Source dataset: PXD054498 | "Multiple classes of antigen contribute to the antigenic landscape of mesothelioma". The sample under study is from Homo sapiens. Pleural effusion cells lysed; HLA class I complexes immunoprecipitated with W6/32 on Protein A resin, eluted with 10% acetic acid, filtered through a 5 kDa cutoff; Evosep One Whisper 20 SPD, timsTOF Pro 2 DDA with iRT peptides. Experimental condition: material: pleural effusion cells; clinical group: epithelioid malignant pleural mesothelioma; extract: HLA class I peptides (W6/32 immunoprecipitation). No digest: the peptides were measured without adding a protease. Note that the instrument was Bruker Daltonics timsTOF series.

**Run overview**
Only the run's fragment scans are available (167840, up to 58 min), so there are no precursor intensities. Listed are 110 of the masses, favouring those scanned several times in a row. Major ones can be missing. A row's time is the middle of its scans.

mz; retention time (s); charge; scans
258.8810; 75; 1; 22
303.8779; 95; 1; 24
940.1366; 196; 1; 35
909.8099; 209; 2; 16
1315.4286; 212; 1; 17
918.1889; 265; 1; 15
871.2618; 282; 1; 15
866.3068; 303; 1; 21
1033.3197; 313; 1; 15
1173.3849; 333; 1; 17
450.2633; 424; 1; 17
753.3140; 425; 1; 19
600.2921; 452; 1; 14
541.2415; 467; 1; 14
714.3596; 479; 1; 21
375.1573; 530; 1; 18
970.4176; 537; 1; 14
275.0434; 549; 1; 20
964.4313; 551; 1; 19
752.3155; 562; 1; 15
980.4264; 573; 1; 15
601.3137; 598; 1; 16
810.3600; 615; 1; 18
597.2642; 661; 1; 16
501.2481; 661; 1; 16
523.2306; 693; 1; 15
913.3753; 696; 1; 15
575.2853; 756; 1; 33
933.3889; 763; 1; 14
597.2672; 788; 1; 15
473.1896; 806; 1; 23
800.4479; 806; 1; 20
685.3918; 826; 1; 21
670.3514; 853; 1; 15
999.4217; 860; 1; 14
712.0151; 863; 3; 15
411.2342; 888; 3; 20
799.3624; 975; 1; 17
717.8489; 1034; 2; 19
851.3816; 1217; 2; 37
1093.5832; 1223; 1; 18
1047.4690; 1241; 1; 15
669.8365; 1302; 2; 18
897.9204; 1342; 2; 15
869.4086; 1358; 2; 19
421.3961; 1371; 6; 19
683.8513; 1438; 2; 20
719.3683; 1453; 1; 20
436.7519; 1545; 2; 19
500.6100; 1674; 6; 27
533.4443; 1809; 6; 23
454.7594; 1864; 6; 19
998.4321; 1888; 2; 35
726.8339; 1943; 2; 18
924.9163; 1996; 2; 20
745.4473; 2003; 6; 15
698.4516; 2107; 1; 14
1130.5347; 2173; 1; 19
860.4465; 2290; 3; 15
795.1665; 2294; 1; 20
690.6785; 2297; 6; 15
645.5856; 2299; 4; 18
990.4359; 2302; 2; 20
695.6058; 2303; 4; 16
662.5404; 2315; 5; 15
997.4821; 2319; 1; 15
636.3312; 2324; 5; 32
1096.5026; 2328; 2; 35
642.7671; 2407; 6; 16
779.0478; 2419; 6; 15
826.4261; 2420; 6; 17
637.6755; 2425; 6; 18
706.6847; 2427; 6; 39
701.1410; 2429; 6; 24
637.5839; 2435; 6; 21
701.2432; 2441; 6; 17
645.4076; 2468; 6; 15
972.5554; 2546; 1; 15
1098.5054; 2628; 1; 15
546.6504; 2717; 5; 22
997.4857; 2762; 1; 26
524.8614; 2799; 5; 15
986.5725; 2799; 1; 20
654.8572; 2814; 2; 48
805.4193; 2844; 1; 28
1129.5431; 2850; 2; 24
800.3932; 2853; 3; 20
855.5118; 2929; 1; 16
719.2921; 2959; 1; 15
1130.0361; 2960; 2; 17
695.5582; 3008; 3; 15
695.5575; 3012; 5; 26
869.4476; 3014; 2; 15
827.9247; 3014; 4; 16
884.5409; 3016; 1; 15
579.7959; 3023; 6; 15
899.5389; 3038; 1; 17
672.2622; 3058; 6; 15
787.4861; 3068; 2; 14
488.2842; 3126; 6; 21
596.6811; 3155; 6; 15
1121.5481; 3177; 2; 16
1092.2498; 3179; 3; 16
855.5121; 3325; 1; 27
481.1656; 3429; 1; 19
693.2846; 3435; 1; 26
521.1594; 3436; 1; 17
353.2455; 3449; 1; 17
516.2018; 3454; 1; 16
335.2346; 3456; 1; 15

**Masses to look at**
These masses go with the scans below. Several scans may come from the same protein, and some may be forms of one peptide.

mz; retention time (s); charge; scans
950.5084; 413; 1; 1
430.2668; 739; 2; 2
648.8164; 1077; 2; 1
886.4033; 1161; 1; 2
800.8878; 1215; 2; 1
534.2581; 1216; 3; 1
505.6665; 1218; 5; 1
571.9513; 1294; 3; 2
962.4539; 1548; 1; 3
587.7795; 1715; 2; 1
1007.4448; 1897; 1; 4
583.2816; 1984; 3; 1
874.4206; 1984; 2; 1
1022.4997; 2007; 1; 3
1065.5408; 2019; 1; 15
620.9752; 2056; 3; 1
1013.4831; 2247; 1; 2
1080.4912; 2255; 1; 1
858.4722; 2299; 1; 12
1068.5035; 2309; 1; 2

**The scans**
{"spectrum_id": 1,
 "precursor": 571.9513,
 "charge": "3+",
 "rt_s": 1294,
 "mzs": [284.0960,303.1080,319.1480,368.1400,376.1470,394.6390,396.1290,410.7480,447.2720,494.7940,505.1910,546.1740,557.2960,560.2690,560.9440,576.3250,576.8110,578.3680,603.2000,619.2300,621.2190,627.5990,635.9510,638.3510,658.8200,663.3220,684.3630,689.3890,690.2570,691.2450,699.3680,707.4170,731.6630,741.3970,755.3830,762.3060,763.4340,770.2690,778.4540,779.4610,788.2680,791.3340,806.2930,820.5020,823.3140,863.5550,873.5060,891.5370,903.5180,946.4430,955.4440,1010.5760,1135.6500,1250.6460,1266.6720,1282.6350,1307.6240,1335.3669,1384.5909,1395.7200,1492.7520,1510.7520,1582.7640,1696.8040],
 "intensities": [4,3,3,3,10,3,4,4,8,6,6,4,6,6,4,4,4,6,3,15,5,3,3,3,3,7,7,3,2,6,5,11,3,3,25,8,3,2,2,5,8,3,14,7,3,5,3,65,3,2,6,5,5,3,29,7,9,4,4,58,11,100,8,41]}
Rank 1: LAKHKELAPYDENW
Reliability: 99%
Also possible: n/a
Identified fragments: 376.1470 [int. PYD] | 410.7480 [b7(2+)] | 494.7940 [b9(2+)] | 505.1910 [int. PYDE] | 546.1740 [y4-NH3] | 576.3250 [b10(2+)] | 578.3680 [b5] | 619.2300 [int. PYDEN] | 689.3890 [b6-H2O] | 707.4170 [b6] | 755.3830 [b13(2+)] | 806.2930 [y6-NH3] | 820.5020 [b7] | 823.3140 [y6] | 873.5060 [b8-H2O] | 891.5370 [b8] | 1266.6720 [b11] | 1384.5909 [y11-NH3] | 1395.7200 [b12] | 1492.7520 [b13-NH3] | 1582.7640 [y13-H2O]

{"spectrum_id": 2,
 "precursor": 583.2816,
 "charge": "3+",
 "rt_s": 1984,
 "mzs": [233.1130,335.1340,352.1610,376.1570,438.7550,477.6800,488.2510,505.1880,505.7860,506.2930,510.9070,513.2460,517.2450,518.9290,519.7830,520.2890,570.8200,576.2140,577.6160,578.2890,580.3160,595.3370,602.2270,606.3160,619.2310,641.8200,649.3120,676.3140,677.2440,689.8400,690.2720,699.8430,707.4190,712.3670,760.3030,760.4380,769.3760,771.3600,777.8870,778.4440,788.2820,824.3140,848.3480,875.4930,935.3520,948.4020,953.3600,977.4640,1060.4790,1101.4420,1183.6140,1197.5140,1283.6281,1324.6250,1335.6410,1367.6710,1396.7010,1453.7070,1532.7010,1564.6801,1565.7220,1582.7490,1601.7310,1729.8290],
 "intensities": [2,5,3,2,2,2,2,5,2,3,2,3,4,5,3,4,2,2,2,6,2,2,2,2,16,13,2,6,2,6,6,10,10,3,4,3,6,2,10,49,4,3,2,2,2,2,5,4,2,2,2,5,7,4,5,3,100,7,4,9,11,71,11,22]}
Rank 1: AKHKELAPYDENWF
Reliability: 99%
Also possible: n/a
Identified fragments: 352.1610 [y2] | 505.1880 [int. PYDE] | 519.7830 [b9(2+)] | 577.6160 [p-NH3(3+)] | 619.2310 [int. PYDEN] | 641.8200 [b11(2+)] | 689.8400 [b12-H2O(2+)] | 707.4190 [b6] | 760.4380 [b7-H2O] | 778.4440 [b7] | 875.4930 [b8] | 953.3600 [y7-NH3] | 1396.7010 [b12] | 1565.7220 [b13-NH3] | 1582.7490 [b13]

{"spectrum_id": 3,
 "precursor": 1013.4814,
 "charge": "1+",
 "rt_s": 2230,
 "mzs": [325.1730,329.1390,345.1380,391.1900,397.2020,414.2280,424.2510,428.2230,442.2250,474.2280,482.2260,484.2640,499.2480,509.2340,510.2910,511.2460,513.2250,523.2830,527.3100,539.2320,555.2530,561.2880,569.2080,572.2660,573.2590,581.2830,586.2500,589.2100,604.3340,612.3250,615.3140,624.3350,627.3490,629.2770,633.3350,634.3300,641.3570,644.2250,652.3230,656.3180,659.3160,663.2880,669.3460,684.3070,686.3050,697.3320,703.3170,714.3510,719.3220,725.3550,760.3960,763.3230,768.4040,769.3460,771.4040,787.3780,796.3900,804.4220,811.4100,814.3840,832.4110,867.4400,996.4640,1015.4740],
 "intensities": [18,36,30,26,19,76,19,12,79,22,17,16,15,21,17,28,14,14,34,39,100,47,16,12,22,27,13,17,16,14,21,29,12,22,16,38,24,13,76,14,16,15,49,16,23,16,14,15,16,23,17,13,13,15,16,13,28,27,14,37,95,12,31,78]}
Rank 1: AEAGILNYY
Reliability: 99%
Also possible: n/a
Identified fragments: 329.1390 [b4] | 345.1380 [y2] | 391.1900 [int. LNY] | 414.2280 [a5] | 442.2250 [b5] | 572.2660 [y4] | 641.3570 [a7] | 652.3230 [b7-NH3] | 669.3460 [b7] | 725.3550 [y6-NH3] | 796.3900 [y7-NH3] | 804.4220 [a8] | 814.3840 [b8-H2O] | 832.4110 [b8] | 996.4640 [p-NH3]

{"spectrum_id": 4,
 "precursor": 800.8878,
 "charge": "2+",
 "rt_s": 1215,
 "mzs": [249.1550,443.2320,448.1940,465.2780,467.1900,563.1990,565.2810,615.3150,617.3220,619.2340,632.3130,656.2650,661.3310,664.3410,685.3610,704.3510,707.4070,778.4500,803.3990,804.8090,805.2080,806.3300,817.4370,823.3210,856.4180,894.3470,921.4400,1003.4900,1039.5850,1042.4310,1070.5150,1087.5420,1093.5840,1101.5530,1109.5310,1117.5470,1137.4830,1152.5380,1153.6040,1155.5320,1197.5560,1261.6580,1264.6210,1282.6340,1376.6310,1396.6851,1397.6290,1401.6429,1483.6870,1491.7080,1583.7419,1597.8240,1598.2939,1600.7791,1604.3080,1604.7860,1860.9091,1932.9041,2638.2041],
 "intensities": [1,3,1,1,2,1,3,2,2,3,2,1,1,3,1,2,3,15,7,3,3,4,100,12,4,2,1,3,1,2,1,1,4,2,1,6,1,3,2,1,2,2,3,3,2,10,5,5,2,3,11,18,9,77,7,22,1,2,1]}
Relative to scan 1, this peptide measures about 113.07 Da lighter. The peaks in common include scan 1's y6. Shifted by that mass: scan 1's b8 to 778.4500 (b7 here), b11 to 1153.6040 (b10 here), b12 to 1282.6340 (b11 here).
Rank 1: AKHKELAPYDENW
Reliability: 99%
Also possible: n/a
Identified fragments: 448.1940 [y3] | 465.2780 [b4] | 563.1990 [y4] | 707.4070 [b6] | 778.4500 [b7] | 806.3300 [y6-NH3] | 823.3210 [y6] | 894.3470 [y7] | 1153.6040 [b10] | 1264.6210 [y10] | 1282.6340 [b11] | 1396.6851 [b12] | 1401.6429 [y11] | 1600.7791 [p]

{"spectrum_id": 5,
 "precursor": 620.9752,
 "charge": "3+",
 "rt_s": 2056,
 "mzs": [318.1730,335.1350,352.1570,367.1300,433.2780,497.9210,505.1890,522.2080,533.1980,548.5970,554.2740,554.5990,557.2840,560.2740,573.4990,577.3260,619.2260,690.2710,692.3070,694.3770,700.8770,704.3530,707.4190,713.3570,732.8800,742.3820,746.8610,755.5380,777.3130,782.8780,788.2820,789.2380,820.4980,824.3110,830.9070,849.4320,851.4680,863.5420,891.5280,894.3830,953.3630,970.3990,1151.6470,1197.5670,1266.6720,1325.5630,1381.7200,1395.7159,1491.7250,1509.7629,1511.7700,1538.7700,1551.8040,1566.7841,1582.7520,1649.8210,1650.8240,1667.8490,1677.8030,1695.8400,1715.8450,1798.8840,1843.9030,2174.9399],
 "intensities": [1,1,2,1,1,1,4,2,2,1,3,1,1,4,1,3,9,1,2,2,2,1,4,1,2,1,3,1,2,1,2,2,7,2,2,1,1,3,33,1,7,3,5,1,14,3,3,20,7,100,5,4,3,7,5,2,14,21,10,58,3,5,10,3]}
Against scan 2, the neutral mass is about 113.08 Da heavier. Shared peaks include that scan's y2. Shifted by that mass: that scan's b6 to 820.4980 (b7 here), b7 to 891.5280 (b8 here), b12 to 1509.7629 (b13 here), b13 to 1695.8400 (b14 here).
Rank 1: LAKHKELAPYDENWF
Reliability: 99%
Also possible: n/a
Identified fragments: 352.1570 [y2] | 505.1890 [int. PYDE] | 619.2260 [int. PYDEN] | 707.4190 [b6] | 746.8610 [b13-NH3(2+)] | 820.4980 [b7] | 863.5420 [a8] | 891.5280 [b8] | 953.3630 [y7-NH3] | 970.3990 [y7] | 1151.6470 [b10] | 1266.6720 [b11] | 1395.7159 [b12] | 1491.7250 [b13-H2O] | 1509.7629 [b13] | 1667.8490 [a14] | 1677.8030 [b14-H2O] | 1695.8400 [b14]

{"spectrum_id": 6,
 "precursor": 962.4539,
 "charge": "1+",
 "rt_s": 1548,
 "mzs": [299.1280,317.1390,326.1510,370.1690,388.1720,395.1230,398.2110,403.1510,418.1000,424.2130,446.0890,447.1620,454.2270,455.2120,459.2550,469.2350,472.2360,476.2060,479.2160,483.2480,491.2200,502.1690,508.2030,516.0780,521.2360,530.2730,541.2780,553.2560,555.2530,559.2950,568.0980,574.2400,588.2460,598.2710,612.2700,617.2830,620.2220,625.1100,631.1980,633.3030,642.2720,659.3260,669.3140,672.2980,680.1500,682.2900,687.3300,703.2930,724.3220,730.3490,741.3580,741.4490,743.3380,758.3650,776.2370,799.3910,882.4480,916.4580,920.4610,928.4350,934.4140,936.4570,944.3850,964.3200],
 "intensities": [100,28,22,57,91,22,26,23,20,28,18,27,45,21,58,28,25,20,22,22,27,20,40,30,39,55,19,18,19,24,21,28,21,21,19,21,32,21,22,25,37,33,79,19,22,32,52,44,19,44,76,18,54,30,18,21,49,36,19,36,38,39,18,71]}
Rank 1: NTTAVAEAW
Reliability: 99%
Also possible: n/a
Identified fragments: 317.1390 [b3] | 370.1690 [b4-H2O] | 388.1720 [b4] | 469.2350 [b5-H2O] | 476.2060 [y4] | 541.2780 [b6-NH3] | 659.3260 [a7] | 669.3140 [b7-H2O] | 687.3300 [b7] | 741.3580 [b8-NH3] | 758.3650 [b8]

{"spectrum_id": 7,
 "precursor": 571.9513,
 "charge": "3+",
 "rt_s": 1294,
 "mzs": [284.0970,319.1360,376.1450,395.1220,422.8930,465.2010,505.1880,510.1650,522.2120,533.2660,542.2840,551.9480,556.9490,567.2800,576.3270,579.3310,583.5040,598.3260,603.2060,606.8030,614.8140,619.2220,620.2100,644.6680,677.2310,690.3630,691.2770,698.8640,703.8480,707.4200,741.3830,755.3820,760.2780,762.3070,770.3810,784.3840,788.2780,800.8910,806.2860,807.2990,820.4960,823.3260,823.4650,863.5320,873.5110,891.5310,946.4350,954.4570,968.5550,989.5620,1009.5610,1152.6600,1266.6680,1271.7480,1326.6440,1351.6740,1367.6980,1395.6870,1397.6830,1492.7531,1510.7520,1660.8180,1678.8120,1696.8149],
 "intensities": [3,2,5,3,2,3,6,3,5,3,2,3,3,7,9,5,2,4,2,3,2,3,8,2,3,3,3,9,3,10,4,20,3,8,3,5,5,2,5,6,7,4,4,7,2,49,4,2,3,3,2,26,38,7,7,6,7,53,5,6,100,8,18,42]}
The same precursor as scan 1 and at about the same time. Recurring here: scan 1's b6, b7, b8, b10(2+), b11, b13(2+) and y6.
Rank 1: LAKHKELAPYDENW
Reliability: 99%
Also possible: n/a
Identified fragments: 319.1360 [y2] | 376.1450 [int. PYD] | 505.1880 [int. PYDE] | 576.3270 [b10(2+)] | 619.2220 [int. PYDEN] | 707.4200 [b6] | 755.3820 [b13(2+)] | 800.8910 [y13(2+)] | 806.2860 [y6-NH3] | 820.4960 [b7] | 823.3260 [y6] | 863.5320 [a8] | 873.5110 [b8-H2O] | 891.5310 [b8] | 1266.6680 [b11] | 1395.6870 [b12] | 1492.7531 [b13-NH3]

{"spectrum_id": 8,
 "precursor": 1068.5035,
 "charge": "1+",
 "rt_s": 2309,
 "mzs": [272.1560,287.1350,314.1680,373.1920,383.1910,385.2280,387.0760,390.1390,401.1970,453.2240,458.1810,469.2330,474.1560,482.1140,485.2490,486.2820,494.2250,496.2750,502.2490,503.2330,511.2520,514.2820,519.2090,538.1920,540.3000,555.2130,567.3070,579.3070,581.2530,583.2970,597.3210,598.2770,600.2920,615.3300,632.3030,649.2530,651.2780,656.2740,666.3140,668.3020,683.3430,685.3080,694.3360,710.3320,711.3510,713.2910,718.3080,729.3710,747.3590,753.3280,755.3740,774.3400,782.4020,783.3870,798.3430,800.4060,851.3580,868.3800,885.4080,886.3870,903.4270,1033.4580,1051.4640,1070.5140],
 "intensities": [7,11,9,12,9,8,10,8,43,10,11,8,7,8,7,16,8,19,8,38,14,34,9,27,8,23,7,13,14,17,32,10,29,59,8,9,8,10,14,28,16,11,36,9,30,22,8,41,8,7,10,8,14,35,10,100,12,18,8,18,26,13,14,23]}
Rank 1: TVAEITNACF
Reliability: 99%
Also possible: n/a
Identified fragments: 272.1560 [b3] | 287.1350 [int. TNA] | 314.1680 [int. AEI] | 390.1390 [int. TNAC] | 401.1970 [b4] | 486.2820 [a5] | 496.2750 [b5-H2O] | 514.2820 [b5] | 538.1920 [y5-NH3] | 555.2130 [y5] | 597.3210 [b6-H2O] | 615.3300 [b6] | 651.2780 [y6-NH3] | 668.3020 [y6] | 711.3510 [b7-H2O] | 729.3710 [b7] | 782.4020 [b8-H2O] | 783.3870 [b8-NH3] | 800.4060 [b8] | 851.3580 [y8-NH3] | 868.3800 [y8] | 885.4080 [b9-H2O] | 886.3870 [b9-NH3] | 1051.4640 [p-NH3]

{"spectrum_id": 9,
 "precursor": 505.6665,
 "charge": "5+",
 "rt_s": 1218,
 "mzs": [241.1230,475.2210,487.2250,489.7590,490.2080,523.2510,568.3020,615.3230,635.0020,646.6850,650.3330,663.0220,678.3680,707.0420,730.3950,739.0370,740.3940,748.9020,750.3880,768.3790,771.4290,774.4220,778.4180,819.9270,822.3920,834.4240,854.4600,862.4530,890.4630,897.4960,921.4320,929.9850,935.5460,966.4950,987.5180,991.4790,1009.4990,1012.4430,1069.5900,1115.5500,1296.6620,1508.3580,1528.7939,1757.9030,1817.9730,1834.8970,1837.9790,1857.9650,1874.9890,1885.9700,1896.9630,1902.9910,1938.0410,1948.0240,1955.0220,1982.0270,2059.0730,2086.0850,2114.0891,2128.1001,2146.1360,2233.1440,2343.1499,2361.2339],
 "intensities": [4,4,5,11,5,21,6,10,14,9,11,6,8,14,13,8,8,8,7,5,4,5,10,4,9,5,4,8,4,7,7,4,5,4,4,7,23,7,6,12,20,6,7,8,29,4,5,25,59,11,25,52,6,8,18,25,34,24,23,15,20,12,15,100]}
Rank 1: YTRAASTARHLYLRGGAGVGSMTK
Reliability: 99%
Also possible: n/a
Identified fragments: 475.2210 [b4-NH3] | 489.7590 [b9(2+)] | 523.2510 [y5] | 568.3020 [y16(3+)] | 635.0020 [b18(3+)] | 650.3330 [b6] | 678.3680 [y20(3+)] | 750.3880 [y8] | 822.3920 [b8] | 1115.5500 [b10] | 1296.6620 [y13] | 1528.7939 [y15-H2O] | 1757.9030 [b16-NH3] | 1857.9650 [y18-NH3] | 1874.9890 [y18] | 1885.9700 [b18-NH3] | 1902.9910 [b18] | 2059.0730 [b20] | 2086.0850 [y21-H2O] | 2128.1001 [b21-H2O] | 2146.1360 [b21] | 2343.1499 [y23-H2O] | 2361.2339 [y23]

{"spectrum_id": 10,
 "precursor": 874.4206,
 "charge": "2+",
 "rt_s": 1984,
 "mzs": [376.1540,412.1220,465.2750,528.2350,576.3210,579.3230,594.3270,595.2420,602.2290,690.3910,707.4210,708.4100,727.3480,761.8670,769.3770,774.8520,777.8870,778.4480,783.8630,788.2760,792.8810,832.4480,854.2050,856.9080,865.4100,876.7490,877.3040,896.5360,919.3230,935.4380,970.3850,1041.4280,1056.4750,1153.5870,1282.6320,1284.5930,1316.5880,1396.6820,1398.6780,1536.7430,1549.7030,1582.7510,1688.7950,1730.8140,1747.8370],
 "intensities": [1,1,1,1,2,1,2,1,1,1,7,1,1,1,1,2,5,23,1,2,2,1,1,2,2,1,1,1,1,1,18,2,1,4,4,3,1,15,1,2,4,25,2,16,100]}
The same neutral mass as scan 2, in a different charge state and at about the same time. The peaks in common include scan 2's b6, b7, b12 and b13.
Rank 1: AKHKELAPYDENWF
Reliability: 99%
Also possible: n/a
Identified fragments: 576.3210 [b5-H2O] | 594.3270 [b5] | 595.2420 [y4] | 690.3910 [b6-NH3] | 707.4210 [b6] | 774.8520 [y12(2+)] | 778.4480 [b7] | 865.4100 [p-H2O(2+)] | 970.3850 [y7] | 1041.4280 [y8] | 1153.5870 [b10] | 1282.6320 [b11] | 1396.6820 [b12] | 1582.7510 [b13] | 1747.8370 [p]

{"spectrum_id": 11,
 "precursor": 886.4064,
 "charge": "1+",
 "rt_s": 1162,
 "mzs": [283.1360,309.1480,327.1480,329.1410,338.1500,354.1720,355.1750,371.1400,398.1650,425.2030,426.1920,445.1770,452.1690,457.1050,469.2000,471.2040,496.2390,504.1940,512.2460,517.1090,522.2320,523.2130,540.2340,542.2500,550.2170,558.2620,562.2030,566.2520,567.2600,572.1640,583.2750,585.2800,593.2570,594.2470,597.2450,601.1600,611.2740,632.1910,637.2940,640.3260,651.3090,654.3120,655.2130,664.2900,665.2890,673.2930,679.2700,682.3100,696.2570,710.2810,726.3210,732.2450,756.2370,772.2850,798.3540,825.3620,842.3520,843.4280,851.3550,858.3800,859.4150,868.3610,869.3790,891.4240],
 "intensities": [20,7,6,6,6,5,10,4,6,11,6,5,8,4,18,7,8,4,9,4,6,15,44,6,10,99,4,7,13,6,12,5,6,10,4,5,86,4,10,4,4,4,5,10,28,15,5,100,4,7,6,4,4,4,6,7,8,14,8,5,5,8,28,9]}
Rank 1: AAADPNAAW
Reliability: 99%
Also possible: n/a
Identified fragments: 283.1360 [int. PNA] | 329.1410 [b4] | 354.1720 [int. PNAA] | 398.1650 [int. ADPN] | 426.1920 [b5] | 512.2460 [a6] | 522.2320 [b6-H2O] | 523.2130 [b6-NH3] | 540.2340 [b6] | 558.2620 [y5] | 583.2750 [a7] | 593.2570 [b7-H2O] | 594.2470 [b7-NH3] | 611.2740 [b7] | 654.3120 [a8] | 664.2900 [b8-H2O] | 665.2890 [b8-NH3] | 673.2930 [y6] | 682.3100 [b8] | 726.3210 [y7-H2O] | 798.3540 [y8-NH3] | 869.3790 [p-NH3]

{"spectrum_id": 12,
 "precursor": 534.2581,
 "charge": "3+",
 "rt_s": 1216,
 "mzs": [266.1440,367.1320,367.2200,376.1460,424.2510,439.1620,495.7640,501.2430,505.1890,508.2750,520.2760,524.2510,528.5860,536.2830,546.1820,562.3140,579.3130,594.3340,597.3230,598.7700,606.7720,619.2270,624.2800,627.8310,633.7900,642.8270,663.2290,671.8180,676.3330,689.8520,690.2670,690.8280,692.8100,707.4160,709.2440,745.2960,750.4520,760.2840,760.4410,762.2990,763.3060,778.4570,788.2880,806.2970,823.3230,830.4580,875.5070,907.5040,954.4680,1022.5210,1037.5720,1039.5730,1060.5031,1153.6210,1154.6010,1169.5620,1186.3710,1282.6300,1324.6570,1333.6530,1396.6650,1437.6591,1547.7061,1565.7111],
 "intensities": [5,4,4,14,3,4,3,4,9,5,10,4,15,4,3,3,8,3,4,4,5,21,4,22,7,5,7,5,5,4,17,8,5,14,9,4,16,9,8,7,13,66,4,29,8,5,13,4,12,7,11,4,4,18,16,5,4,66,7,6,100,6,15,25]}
The same neutral mass as scan 4, in a different charge state and at about the same time. The peaks in common include that scan's b6, b7, b11, b12 and y6.
Rank 1: AKHKELAPYDENW
Reliability: 99%
Also possible: n/a
Identified fragments: 376.1460 [int. PYD] | 505.1890 [int. PYDE] | 528.5860 [p-NH3(3+)] | 546.1820 [y4-NH3] | 594.3340 [b5] | 619.2270 [int. PYDEN] | 624.2800 [y10-NH3(2+)] | 692.8100 [y11-NH3(2+)] | 707.4160 [b6] | 709.2440 [y5-NH3] | 750.4520 [a7] | 760.4410 [b7-H2O] | 778.4570 [b7] | 806.2970 [y6-NH3] | 823.3230 [y6] | 875.5070 [b8] | 1282.6300 [b11] | 1396.6650 [b12]

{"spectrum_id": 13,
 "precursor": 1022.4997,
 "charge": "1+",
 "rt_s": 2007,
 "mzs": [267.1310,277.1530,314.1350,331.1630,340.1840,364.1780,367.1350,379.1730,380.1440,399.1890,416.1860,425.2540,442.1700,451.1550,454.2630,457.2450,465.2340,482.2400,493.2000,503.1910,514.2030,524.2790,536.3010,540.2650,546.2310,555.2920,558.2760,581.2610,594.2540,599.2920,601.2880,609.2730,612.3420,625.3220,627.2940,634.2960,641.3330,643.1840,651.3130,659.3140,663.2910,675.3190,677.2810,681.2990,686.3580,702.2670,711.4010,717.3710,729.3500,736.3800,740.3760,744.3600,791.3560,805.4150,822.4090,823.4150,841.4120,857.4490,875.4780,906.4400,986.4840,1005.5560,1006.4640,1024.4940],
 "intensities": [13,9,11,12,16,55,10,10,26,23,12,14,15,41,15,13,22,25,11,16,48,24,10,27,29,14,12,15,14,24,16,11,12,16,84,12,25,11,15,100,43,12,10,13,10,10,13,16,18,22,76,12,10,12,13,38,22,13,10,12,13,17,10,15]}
Rank 1: AESPELLTY
Reliability: 95%
Also possible: n/a
Identified fragments: 340.1840 [int. PEL] | 514.2030 [b5] | 599.2920 [a6] | 609.2730 [b6-H2O] | 627.2940 [b6] | 717.3710 [y6-H2O] | 740.3760 [b7] | 822.4090 [y7] | 823.4150 [b8-H2O] | 841.4120 [b8]

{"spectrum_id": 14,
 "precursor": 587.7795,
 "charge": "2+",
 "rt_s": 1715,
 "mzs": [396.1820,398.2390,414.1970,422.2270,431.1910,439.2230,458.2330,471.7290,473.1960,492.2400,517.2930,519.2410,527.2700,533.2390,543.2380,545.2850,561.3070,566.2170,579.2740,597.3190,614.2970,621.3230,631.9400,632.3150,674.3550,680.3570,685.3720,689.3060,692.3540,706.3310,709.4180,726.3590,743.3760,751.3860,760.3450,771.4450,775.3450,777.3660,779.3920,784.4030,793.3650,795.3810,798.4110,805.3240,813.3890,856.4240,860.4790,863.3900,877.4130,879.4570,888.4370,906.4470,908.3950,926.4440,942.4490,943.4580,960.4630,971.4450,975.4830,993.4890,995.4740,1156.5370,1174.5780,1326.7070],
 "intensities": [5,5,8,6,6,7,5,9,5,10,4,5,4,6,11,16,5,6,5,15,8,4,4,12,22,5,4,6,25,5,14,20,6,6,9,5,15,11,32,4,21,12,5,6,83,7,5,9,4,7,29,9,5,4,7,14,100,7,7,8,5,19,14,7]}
Rank 1: DVFSEKSLSY
Reliability: 99%
Also possible: n/a
Identified fragments: 431.1910 [b4-H2O] | 471.7290 [y8-H2O(2+)] | 492.2400 [int. FSEK] | 597.3190 [y5] | 689.3060 [b6-NH3] | 706.3310 [b6] | 726.3590 [y6] | 775.3450 [b7-H2O] | 793.3650 [b7] | 795.3810 [y7-H2O] | 813.3890 [y7] | 888.4370 [b8-H2O] | 906.4470 [b8] | 942.4490 [y8-H2O] | 960.4630 [y8] | 993.4890 [b9]

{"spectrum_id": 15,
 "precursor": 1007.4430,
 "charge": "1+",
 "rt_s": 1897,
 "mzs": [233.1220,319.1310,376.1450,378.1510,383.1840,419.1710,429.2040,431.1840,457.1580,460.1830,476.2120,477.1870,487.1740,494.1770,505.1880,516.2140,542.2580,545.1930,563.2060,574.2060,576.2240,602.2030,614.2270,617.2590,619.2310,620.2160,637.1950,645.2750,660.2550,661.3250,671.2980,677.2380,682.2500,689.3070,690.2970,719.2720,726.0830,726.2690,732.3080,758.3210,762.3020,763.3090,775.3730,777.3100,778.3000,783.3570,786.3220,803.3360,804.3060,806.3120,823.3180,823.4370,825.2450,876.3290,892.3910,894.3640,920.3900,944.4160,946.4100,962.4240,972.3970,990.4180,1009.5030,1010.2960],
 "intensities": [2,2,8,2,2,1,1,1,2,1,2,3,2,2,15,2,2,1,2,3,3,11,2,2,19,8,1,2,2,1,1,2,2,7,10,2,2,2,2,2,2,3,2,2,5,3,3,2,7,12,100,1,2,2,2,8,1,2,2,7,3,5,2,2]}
Against scan 12, the neutral mass is about 593.32 Da lighter. The peaks in common include scan 12's y6. Moved by the same mass: that scan's b11 to 689.3070 (b6 here), b12 to 803.3360 (b7 here).
Rank 1: LAPYDENW
Reliability: 99%
Also possible: n/a
Identified fragments: 319.1310 [y2] | 376.1450 [int. PYD] | 505.1880 [int. PYDE] | 542.2580 [b5-H2O] | 545.1930 [y4-H2O] | 563.2060 [y4] | 619.2310 [int. PYDEN] | 671.2980 [b6-H2O] | 689.3070 [b6] | 726.2690 [y5] | 786.3220 [b7-NH3] | 803.3360 [b7] | 806.3120 [y6-NH3] | 823.3180 [y6] | 876.3290 [y7-H2O] | 894.3640 [y7] | 990.4180 [p-NH3]

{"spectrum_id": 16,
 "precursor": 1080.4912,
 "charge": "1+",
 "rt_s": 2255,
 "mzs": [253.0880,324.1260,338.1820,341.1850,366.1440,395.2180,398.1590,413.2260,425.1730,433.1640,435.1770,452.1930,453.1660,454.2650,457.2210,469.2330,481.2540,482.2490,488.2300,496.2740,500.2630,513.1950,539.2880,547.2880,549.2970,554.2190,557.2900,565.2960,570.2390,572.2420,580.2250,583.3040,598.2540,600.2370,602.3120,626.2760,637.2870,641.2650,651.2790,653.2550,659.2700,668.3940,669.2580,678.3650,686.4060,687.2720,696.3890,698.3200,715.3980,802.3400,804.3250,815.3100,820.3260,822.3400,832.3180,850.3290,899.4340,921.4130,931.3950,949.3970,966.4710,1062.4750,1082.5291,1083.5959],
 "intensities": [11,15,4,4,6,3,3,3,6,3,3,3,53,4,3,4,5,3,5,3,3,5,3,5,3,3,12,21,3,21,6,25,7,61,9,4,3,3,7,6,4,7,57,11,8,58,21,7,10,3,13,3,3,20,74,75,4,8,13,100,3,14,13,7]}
Rank 1: DHAEFSYVL
Reliability: 99%
Also possible: n/a
Identified fragments: 253.0880 [b2] | 324.1260 [b3] | 425.1730 [a4] | 435.1770 [int. AEFS] | 453.1660 [b4] | 481.2540 [y4] | 482.2490 [y4+i] | 572.2420 [a5] | 600.2370 [b5] | 659.2700 [a6] | 669.2580 [b6-H2O] | 687.2720 [b6] | 822.3400 [a7] | 832.3180 [b7-H2O] | 850.3290 [b7] | 931.3950 [b8-H2O] | 949.3970 [b8] | 1062.4750 [p-H2O]

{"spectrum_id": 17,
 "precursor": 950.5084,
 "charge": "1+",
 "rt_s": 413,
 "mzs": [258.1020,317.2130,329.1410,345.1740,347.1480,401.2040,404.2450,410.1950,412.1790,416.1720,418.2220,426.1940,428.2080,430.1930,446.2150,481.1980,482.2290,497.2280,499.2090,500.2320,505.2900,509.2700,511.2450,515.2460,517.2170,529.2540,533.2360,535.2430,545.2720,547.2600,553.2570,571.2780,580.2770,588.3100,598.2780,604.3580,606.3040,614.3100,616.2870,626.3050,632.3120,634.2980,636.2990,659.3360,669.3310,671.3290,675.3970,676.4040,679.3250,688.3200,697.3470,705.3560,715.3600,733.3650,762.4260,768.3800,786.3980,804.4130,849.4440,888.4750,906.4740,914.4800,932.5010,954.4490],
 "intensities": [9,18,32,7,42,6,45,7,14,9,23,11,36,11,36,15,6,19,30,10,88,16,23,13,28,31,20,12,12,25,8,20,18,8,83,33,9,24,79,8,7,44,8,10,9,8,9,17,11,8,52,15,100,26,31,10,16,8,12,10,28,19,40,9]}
Rank 1: TSSAVTSVAK
Reliability: 99%
Also possible: n/a
Identified fragments: 317.2130 [y3] | 345.1740 [int. SSAV] | 347.1480 [b4] | 404.2450 [y4] | 418.2220 [a5] | 428.2080 [b5-H2O] | 446.2150 [b5] | 505.2900 [y5] | 529.2540 [b6-H2O] | 547.2600 [b6] | 604.3580 [y6] | 606.3040 [a7] | 616.2870 [b7-H2O] | 634.2980 [b7] | 675.3970 [y7] | 715.3600 [b8-H2O] | 733.3650 [b8] | 762.4260 [y8] | 786.3980 [b9-H2O] | 804.4130 [b9] | 849.4440 [y9] | 932.5010 [p-H2O]

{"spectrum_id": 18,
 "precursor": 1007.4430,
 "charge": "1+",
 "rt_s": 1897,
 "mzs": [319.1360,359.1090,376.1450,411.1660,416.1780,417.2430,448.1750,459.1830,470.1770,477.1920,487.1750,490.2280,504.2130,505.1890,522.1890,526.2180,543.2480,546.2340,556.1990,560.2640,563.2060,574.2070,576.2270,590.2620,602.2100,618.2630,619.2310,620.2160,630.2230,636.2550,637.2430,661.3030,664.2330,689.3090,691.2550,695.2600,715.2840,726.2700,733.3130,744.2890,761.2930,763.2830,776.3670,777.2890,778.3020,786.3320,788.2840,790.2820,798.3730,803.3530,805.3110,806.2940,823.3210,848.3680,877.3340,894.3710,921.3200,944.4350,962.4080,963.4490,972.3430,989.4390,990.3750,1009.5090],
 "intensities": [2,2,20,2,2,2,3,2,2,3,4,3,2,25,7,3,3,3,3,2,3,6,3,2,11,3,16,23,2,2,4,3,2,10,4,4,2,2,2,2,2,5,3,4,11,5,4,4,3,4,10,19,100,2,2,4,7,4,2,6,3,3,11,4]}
Same precursor as scan 15 and at about the same time. The peaks in common include scan 15's b6, b7, y2, y4, y5, y6 and y7.
Rank 1: LAPYDENW
Reliability: 99%
Also possible: n/a
Identified fragments: 319.1360 [y2] | 376.1450 [int. PYD] | 448.1750 [y3] | 505.1890 [int. PYDE] | 560.2640 [b5] | 563.2060 [y4] | 619.2310 [int. PYDEN] | 689.3090 [b6] | 726.2700 [y5] | 786.3320 [b7-NH3] | 803.3530 [b7] | 805.3110 [y6-H2O] | 806.2940 [y6-NH3] | 823.3210 [y6] | 877.3340 [y7-NH3] | 894.3710 [y7] | 989.4390 [p-H2O]

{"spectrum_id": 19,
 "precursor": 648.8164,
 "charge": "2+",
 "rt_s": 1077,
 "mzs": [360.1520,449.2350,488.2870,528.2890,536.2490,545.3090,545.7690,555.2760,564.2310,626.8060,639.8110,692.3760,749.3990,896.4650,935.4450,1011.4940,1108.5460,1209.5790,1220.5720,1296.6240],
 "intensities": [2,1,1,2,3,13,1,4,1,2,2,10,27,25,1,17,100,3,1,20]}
Rank 1: STPDFGFGGQKR
Reliability: 99%
Also possible: n/a
Identified fragments: 360.1520 [int. PDF] | 488.2870 [y4] | 528.2890 [y5-NH3] | 545.3090 [y5] | 545.7690 [y10-H2O(2+)] | 564.2310 [int. PDFGF] | 639.8110 [p-H2O(2+)] | 692.3760 [y6] | 749.3990 [y7] | 896.4650 [y8] | 1011.4940 [y9] | 1108.5460 [y10] | 1209.5790 [y11] | 1296.6240 [p]

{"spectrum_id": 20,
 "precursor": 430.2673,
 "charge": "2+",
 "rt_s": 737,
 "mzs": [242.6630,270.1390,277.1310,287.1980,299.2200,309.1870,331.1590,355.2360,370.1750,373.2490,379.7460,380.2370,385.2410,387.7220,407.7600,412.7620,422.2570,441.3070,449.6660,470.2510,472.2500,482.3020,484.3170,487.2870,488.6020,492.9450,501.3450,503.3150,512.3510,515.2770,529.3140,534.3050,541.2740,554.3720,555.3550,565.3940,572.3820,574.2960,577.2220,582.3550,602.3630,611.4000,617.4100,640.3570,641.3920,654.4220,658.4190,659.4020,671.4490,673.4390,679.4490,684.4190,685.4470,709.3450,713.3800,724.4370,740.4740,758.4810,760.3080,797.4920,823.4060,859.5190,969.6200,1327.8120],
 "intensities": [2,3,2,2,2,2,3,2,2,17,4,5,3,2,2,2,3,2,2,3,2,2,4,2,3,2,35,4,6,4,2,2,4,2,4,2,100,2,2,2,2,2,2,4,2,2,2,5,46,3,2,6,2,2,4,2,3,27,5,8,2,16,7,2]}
Rank 1: TSVAKVVR
Reliability: 99%
Also possible: n/a
Identified fragments: 242.6630 [y4-NH3(2+)] | 270.1390 [b3-H2O] | 355.2360 [y3-H2O] | 373.2490 [y3] | 379.7460 [y7(2+)] | 470.2510 [b5-NH3] | 484.3170 [y4-NH3] | 487.2870 [b5] | 501.3450 [y4] | 555.3550 [y5-NH3] | 572.3820 [y5] | 654.4220 [y6-NH3] | 671.4490 [y6] | 740.4740 [y7-H2O] | 758.4810 [y7] | 859.5190 [p]

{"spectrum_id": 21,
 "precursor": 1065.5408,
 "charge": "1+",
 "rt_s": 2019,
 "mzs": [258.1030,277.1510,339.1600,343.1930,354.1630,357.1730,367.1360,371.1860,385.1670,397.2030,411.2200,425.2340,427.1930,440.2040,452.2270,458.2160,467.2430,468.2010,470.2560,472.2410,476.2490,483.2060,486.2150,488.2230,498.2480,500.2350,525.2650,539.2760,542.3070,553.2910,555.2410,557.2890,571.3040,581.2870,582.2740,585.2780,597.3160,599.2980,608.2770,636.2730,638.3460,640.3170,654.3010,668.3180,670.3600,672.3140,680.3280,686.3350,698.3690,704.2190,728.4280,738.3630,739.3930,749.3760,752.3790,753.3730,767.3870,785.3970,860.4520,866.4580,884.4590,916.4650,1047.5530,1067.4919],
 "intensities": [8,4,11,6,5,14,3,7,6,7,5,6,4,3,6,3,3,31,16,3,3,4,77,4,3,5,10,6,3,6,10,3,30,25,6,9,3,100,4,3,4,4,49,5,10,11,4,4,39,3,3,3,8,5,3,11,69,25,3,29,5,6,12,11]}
Rank 1: EVQEIVSVY
Reliability: 99%
Also possible: n/a
Identified fragments: 258.1030 [int. QE] | 357.1730 [b3] | 371.1860 [int. QEI] | 458.2160 [a4] | 467.2430 [y4] | 468.2010 [b4-H2O] | 470.2560 [int. VQEI] | 486.2150 [b4] | 571.3040 [a5] | 581.2870 [b5-H2O] | 582.2740 [b5-NH3] | 599.2980 [b5] | 698.3690 [b6] | 767.3870 [b7-H2O] | 785.3970 [b7] | 866.4580 [b8-H2O] | 884.4590 [b8]

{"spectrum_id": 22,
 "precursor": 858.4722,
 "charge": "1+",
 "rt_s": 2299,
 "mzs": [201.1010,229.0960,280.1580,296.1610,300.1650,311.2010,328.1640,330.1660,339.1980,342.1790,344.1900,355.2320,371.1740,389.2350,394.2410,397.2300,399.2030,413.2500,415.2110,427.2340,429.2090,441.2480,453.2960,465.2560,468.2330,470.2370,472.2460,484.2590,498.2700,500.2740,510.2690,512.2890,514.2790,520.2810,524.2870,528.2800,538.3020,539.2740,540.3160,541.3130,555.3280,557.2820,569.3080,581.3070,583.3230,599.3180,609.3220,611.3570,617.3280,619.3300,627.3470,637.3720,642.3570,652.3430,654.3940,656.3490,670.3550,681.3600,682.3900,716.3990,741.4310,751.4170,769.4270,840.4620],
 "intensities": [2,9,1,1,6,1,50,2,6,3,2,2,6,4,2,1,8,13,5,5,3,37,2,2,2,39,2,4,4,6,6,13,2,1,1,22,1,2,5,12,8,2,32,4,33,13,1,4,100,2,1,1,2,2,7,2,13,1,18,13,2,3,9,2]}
Rank 1: AAVPMVLSA
Reliability: 95%
Also possible: n/a
Identified fragments: 201.1010 [int. PM-CO] | 229.0960 [int. PM] | 311.2010 [a4] | 328.1640 [int. VPM] | 339.1980 [b4] | 389.2350 [y4] | 399.2030 [int. AVPM] | 427.2340 [int. VPMV] | 441.2480 [int. PMVL] | 470.2370 [b5] | 520.2810 [y5] | 528.2800 [int. PMVLS] | 541.3130 [a6] | 569.3080 [b6] | 599.3180 [y6-H2O] | 617.3280 [y6] | 654.3940 [a7] | 682.3900 [b7] | 716.3990 [y7] | 741.4310 [a8] | 751.4170 [b8-H2O] | 769.4270 [b8] | 840.4620 [p-H2O]

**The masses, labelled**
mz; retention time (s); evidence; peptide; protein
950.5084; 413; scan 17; TSSAVTSVAK; IFI27
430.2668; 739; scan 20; TSVAKVVR; IFI27
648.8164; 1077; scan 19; STPDFGFGGQKR; KHSRP
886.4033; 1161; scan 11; AAADPNAAW; KHSRP
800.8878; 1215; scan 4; AKHKELAPYDENW; RPS19
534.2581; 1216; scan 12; AKHKELAPYDENW; RPS19
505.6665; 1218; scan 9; YTRAASTARHLYLRGGAGVGSMTK; RPS19
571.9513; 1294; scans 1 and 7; LAKHKELAPYDENW; RPS19
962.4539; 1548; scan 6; NTTAVAEAW; TUBA1C
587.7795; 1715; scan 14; DVFSEKSLSY; MPP3
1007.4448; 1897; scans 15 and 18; LAPYDENW; RPS19
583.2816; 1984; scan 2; AKHKELAPYDENWF; RPS19
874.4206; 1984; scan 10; AKHKELAPYDENWF; RPS19
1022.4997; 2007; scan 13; AESPELLTY; MPP3
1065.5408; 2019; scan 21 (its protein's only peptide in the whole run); EVQEIVSVY; SEL1L3 (rests on one peptide)
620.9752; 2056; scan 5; LAKHKELAPYDENWF; RPS19
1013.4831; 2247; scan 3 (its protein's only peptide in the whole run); AEAGILNYY; ALKBH1 (rests on one peptide)
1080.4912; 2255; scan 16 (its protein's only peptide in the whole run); DHAEFSYVL; FOCAD (rests on one peptide)
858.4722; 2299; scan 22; AAVPMVLSA; IFI27
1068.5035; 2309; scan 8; TVAEITNACF; TUBA1C

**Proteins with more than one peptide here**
- Scans 1, 2, 4, 5, 7, 9, 10, 12, 15 and 18: 6 peptides of Small ribosomal subunit protein eS19 (RPS19, P39019). These scans cover residues 39-77 of its 145 residues.
- Scans 6 and 8: 2 peptides of Tubulin alpha-1C chain (TUBA1C, Q9BQE3). These scans cover residues 287-296 and 380-388 of its 449 residues.
- Scans 11 and 19: 2 peptides of Far upstream element-binding protein 2 (KHSRP, Q92945). These scans cover residues 99-110 and 568-576 of its 711 residues.
- Scans 13 and 14: 2 peptides of MAGUK p55 subfamily member 3 (MPP3, Q13368). These scans cover residues 36-45 and 363-371 of its 585 residues.
- Scans 17, 20 and 22: 3 peptides of Interferon alpha-inducible protein 27, mitochondrial (IFI27, P40305). These scans cover residues 7-19 and 45-53 of its 122 residues.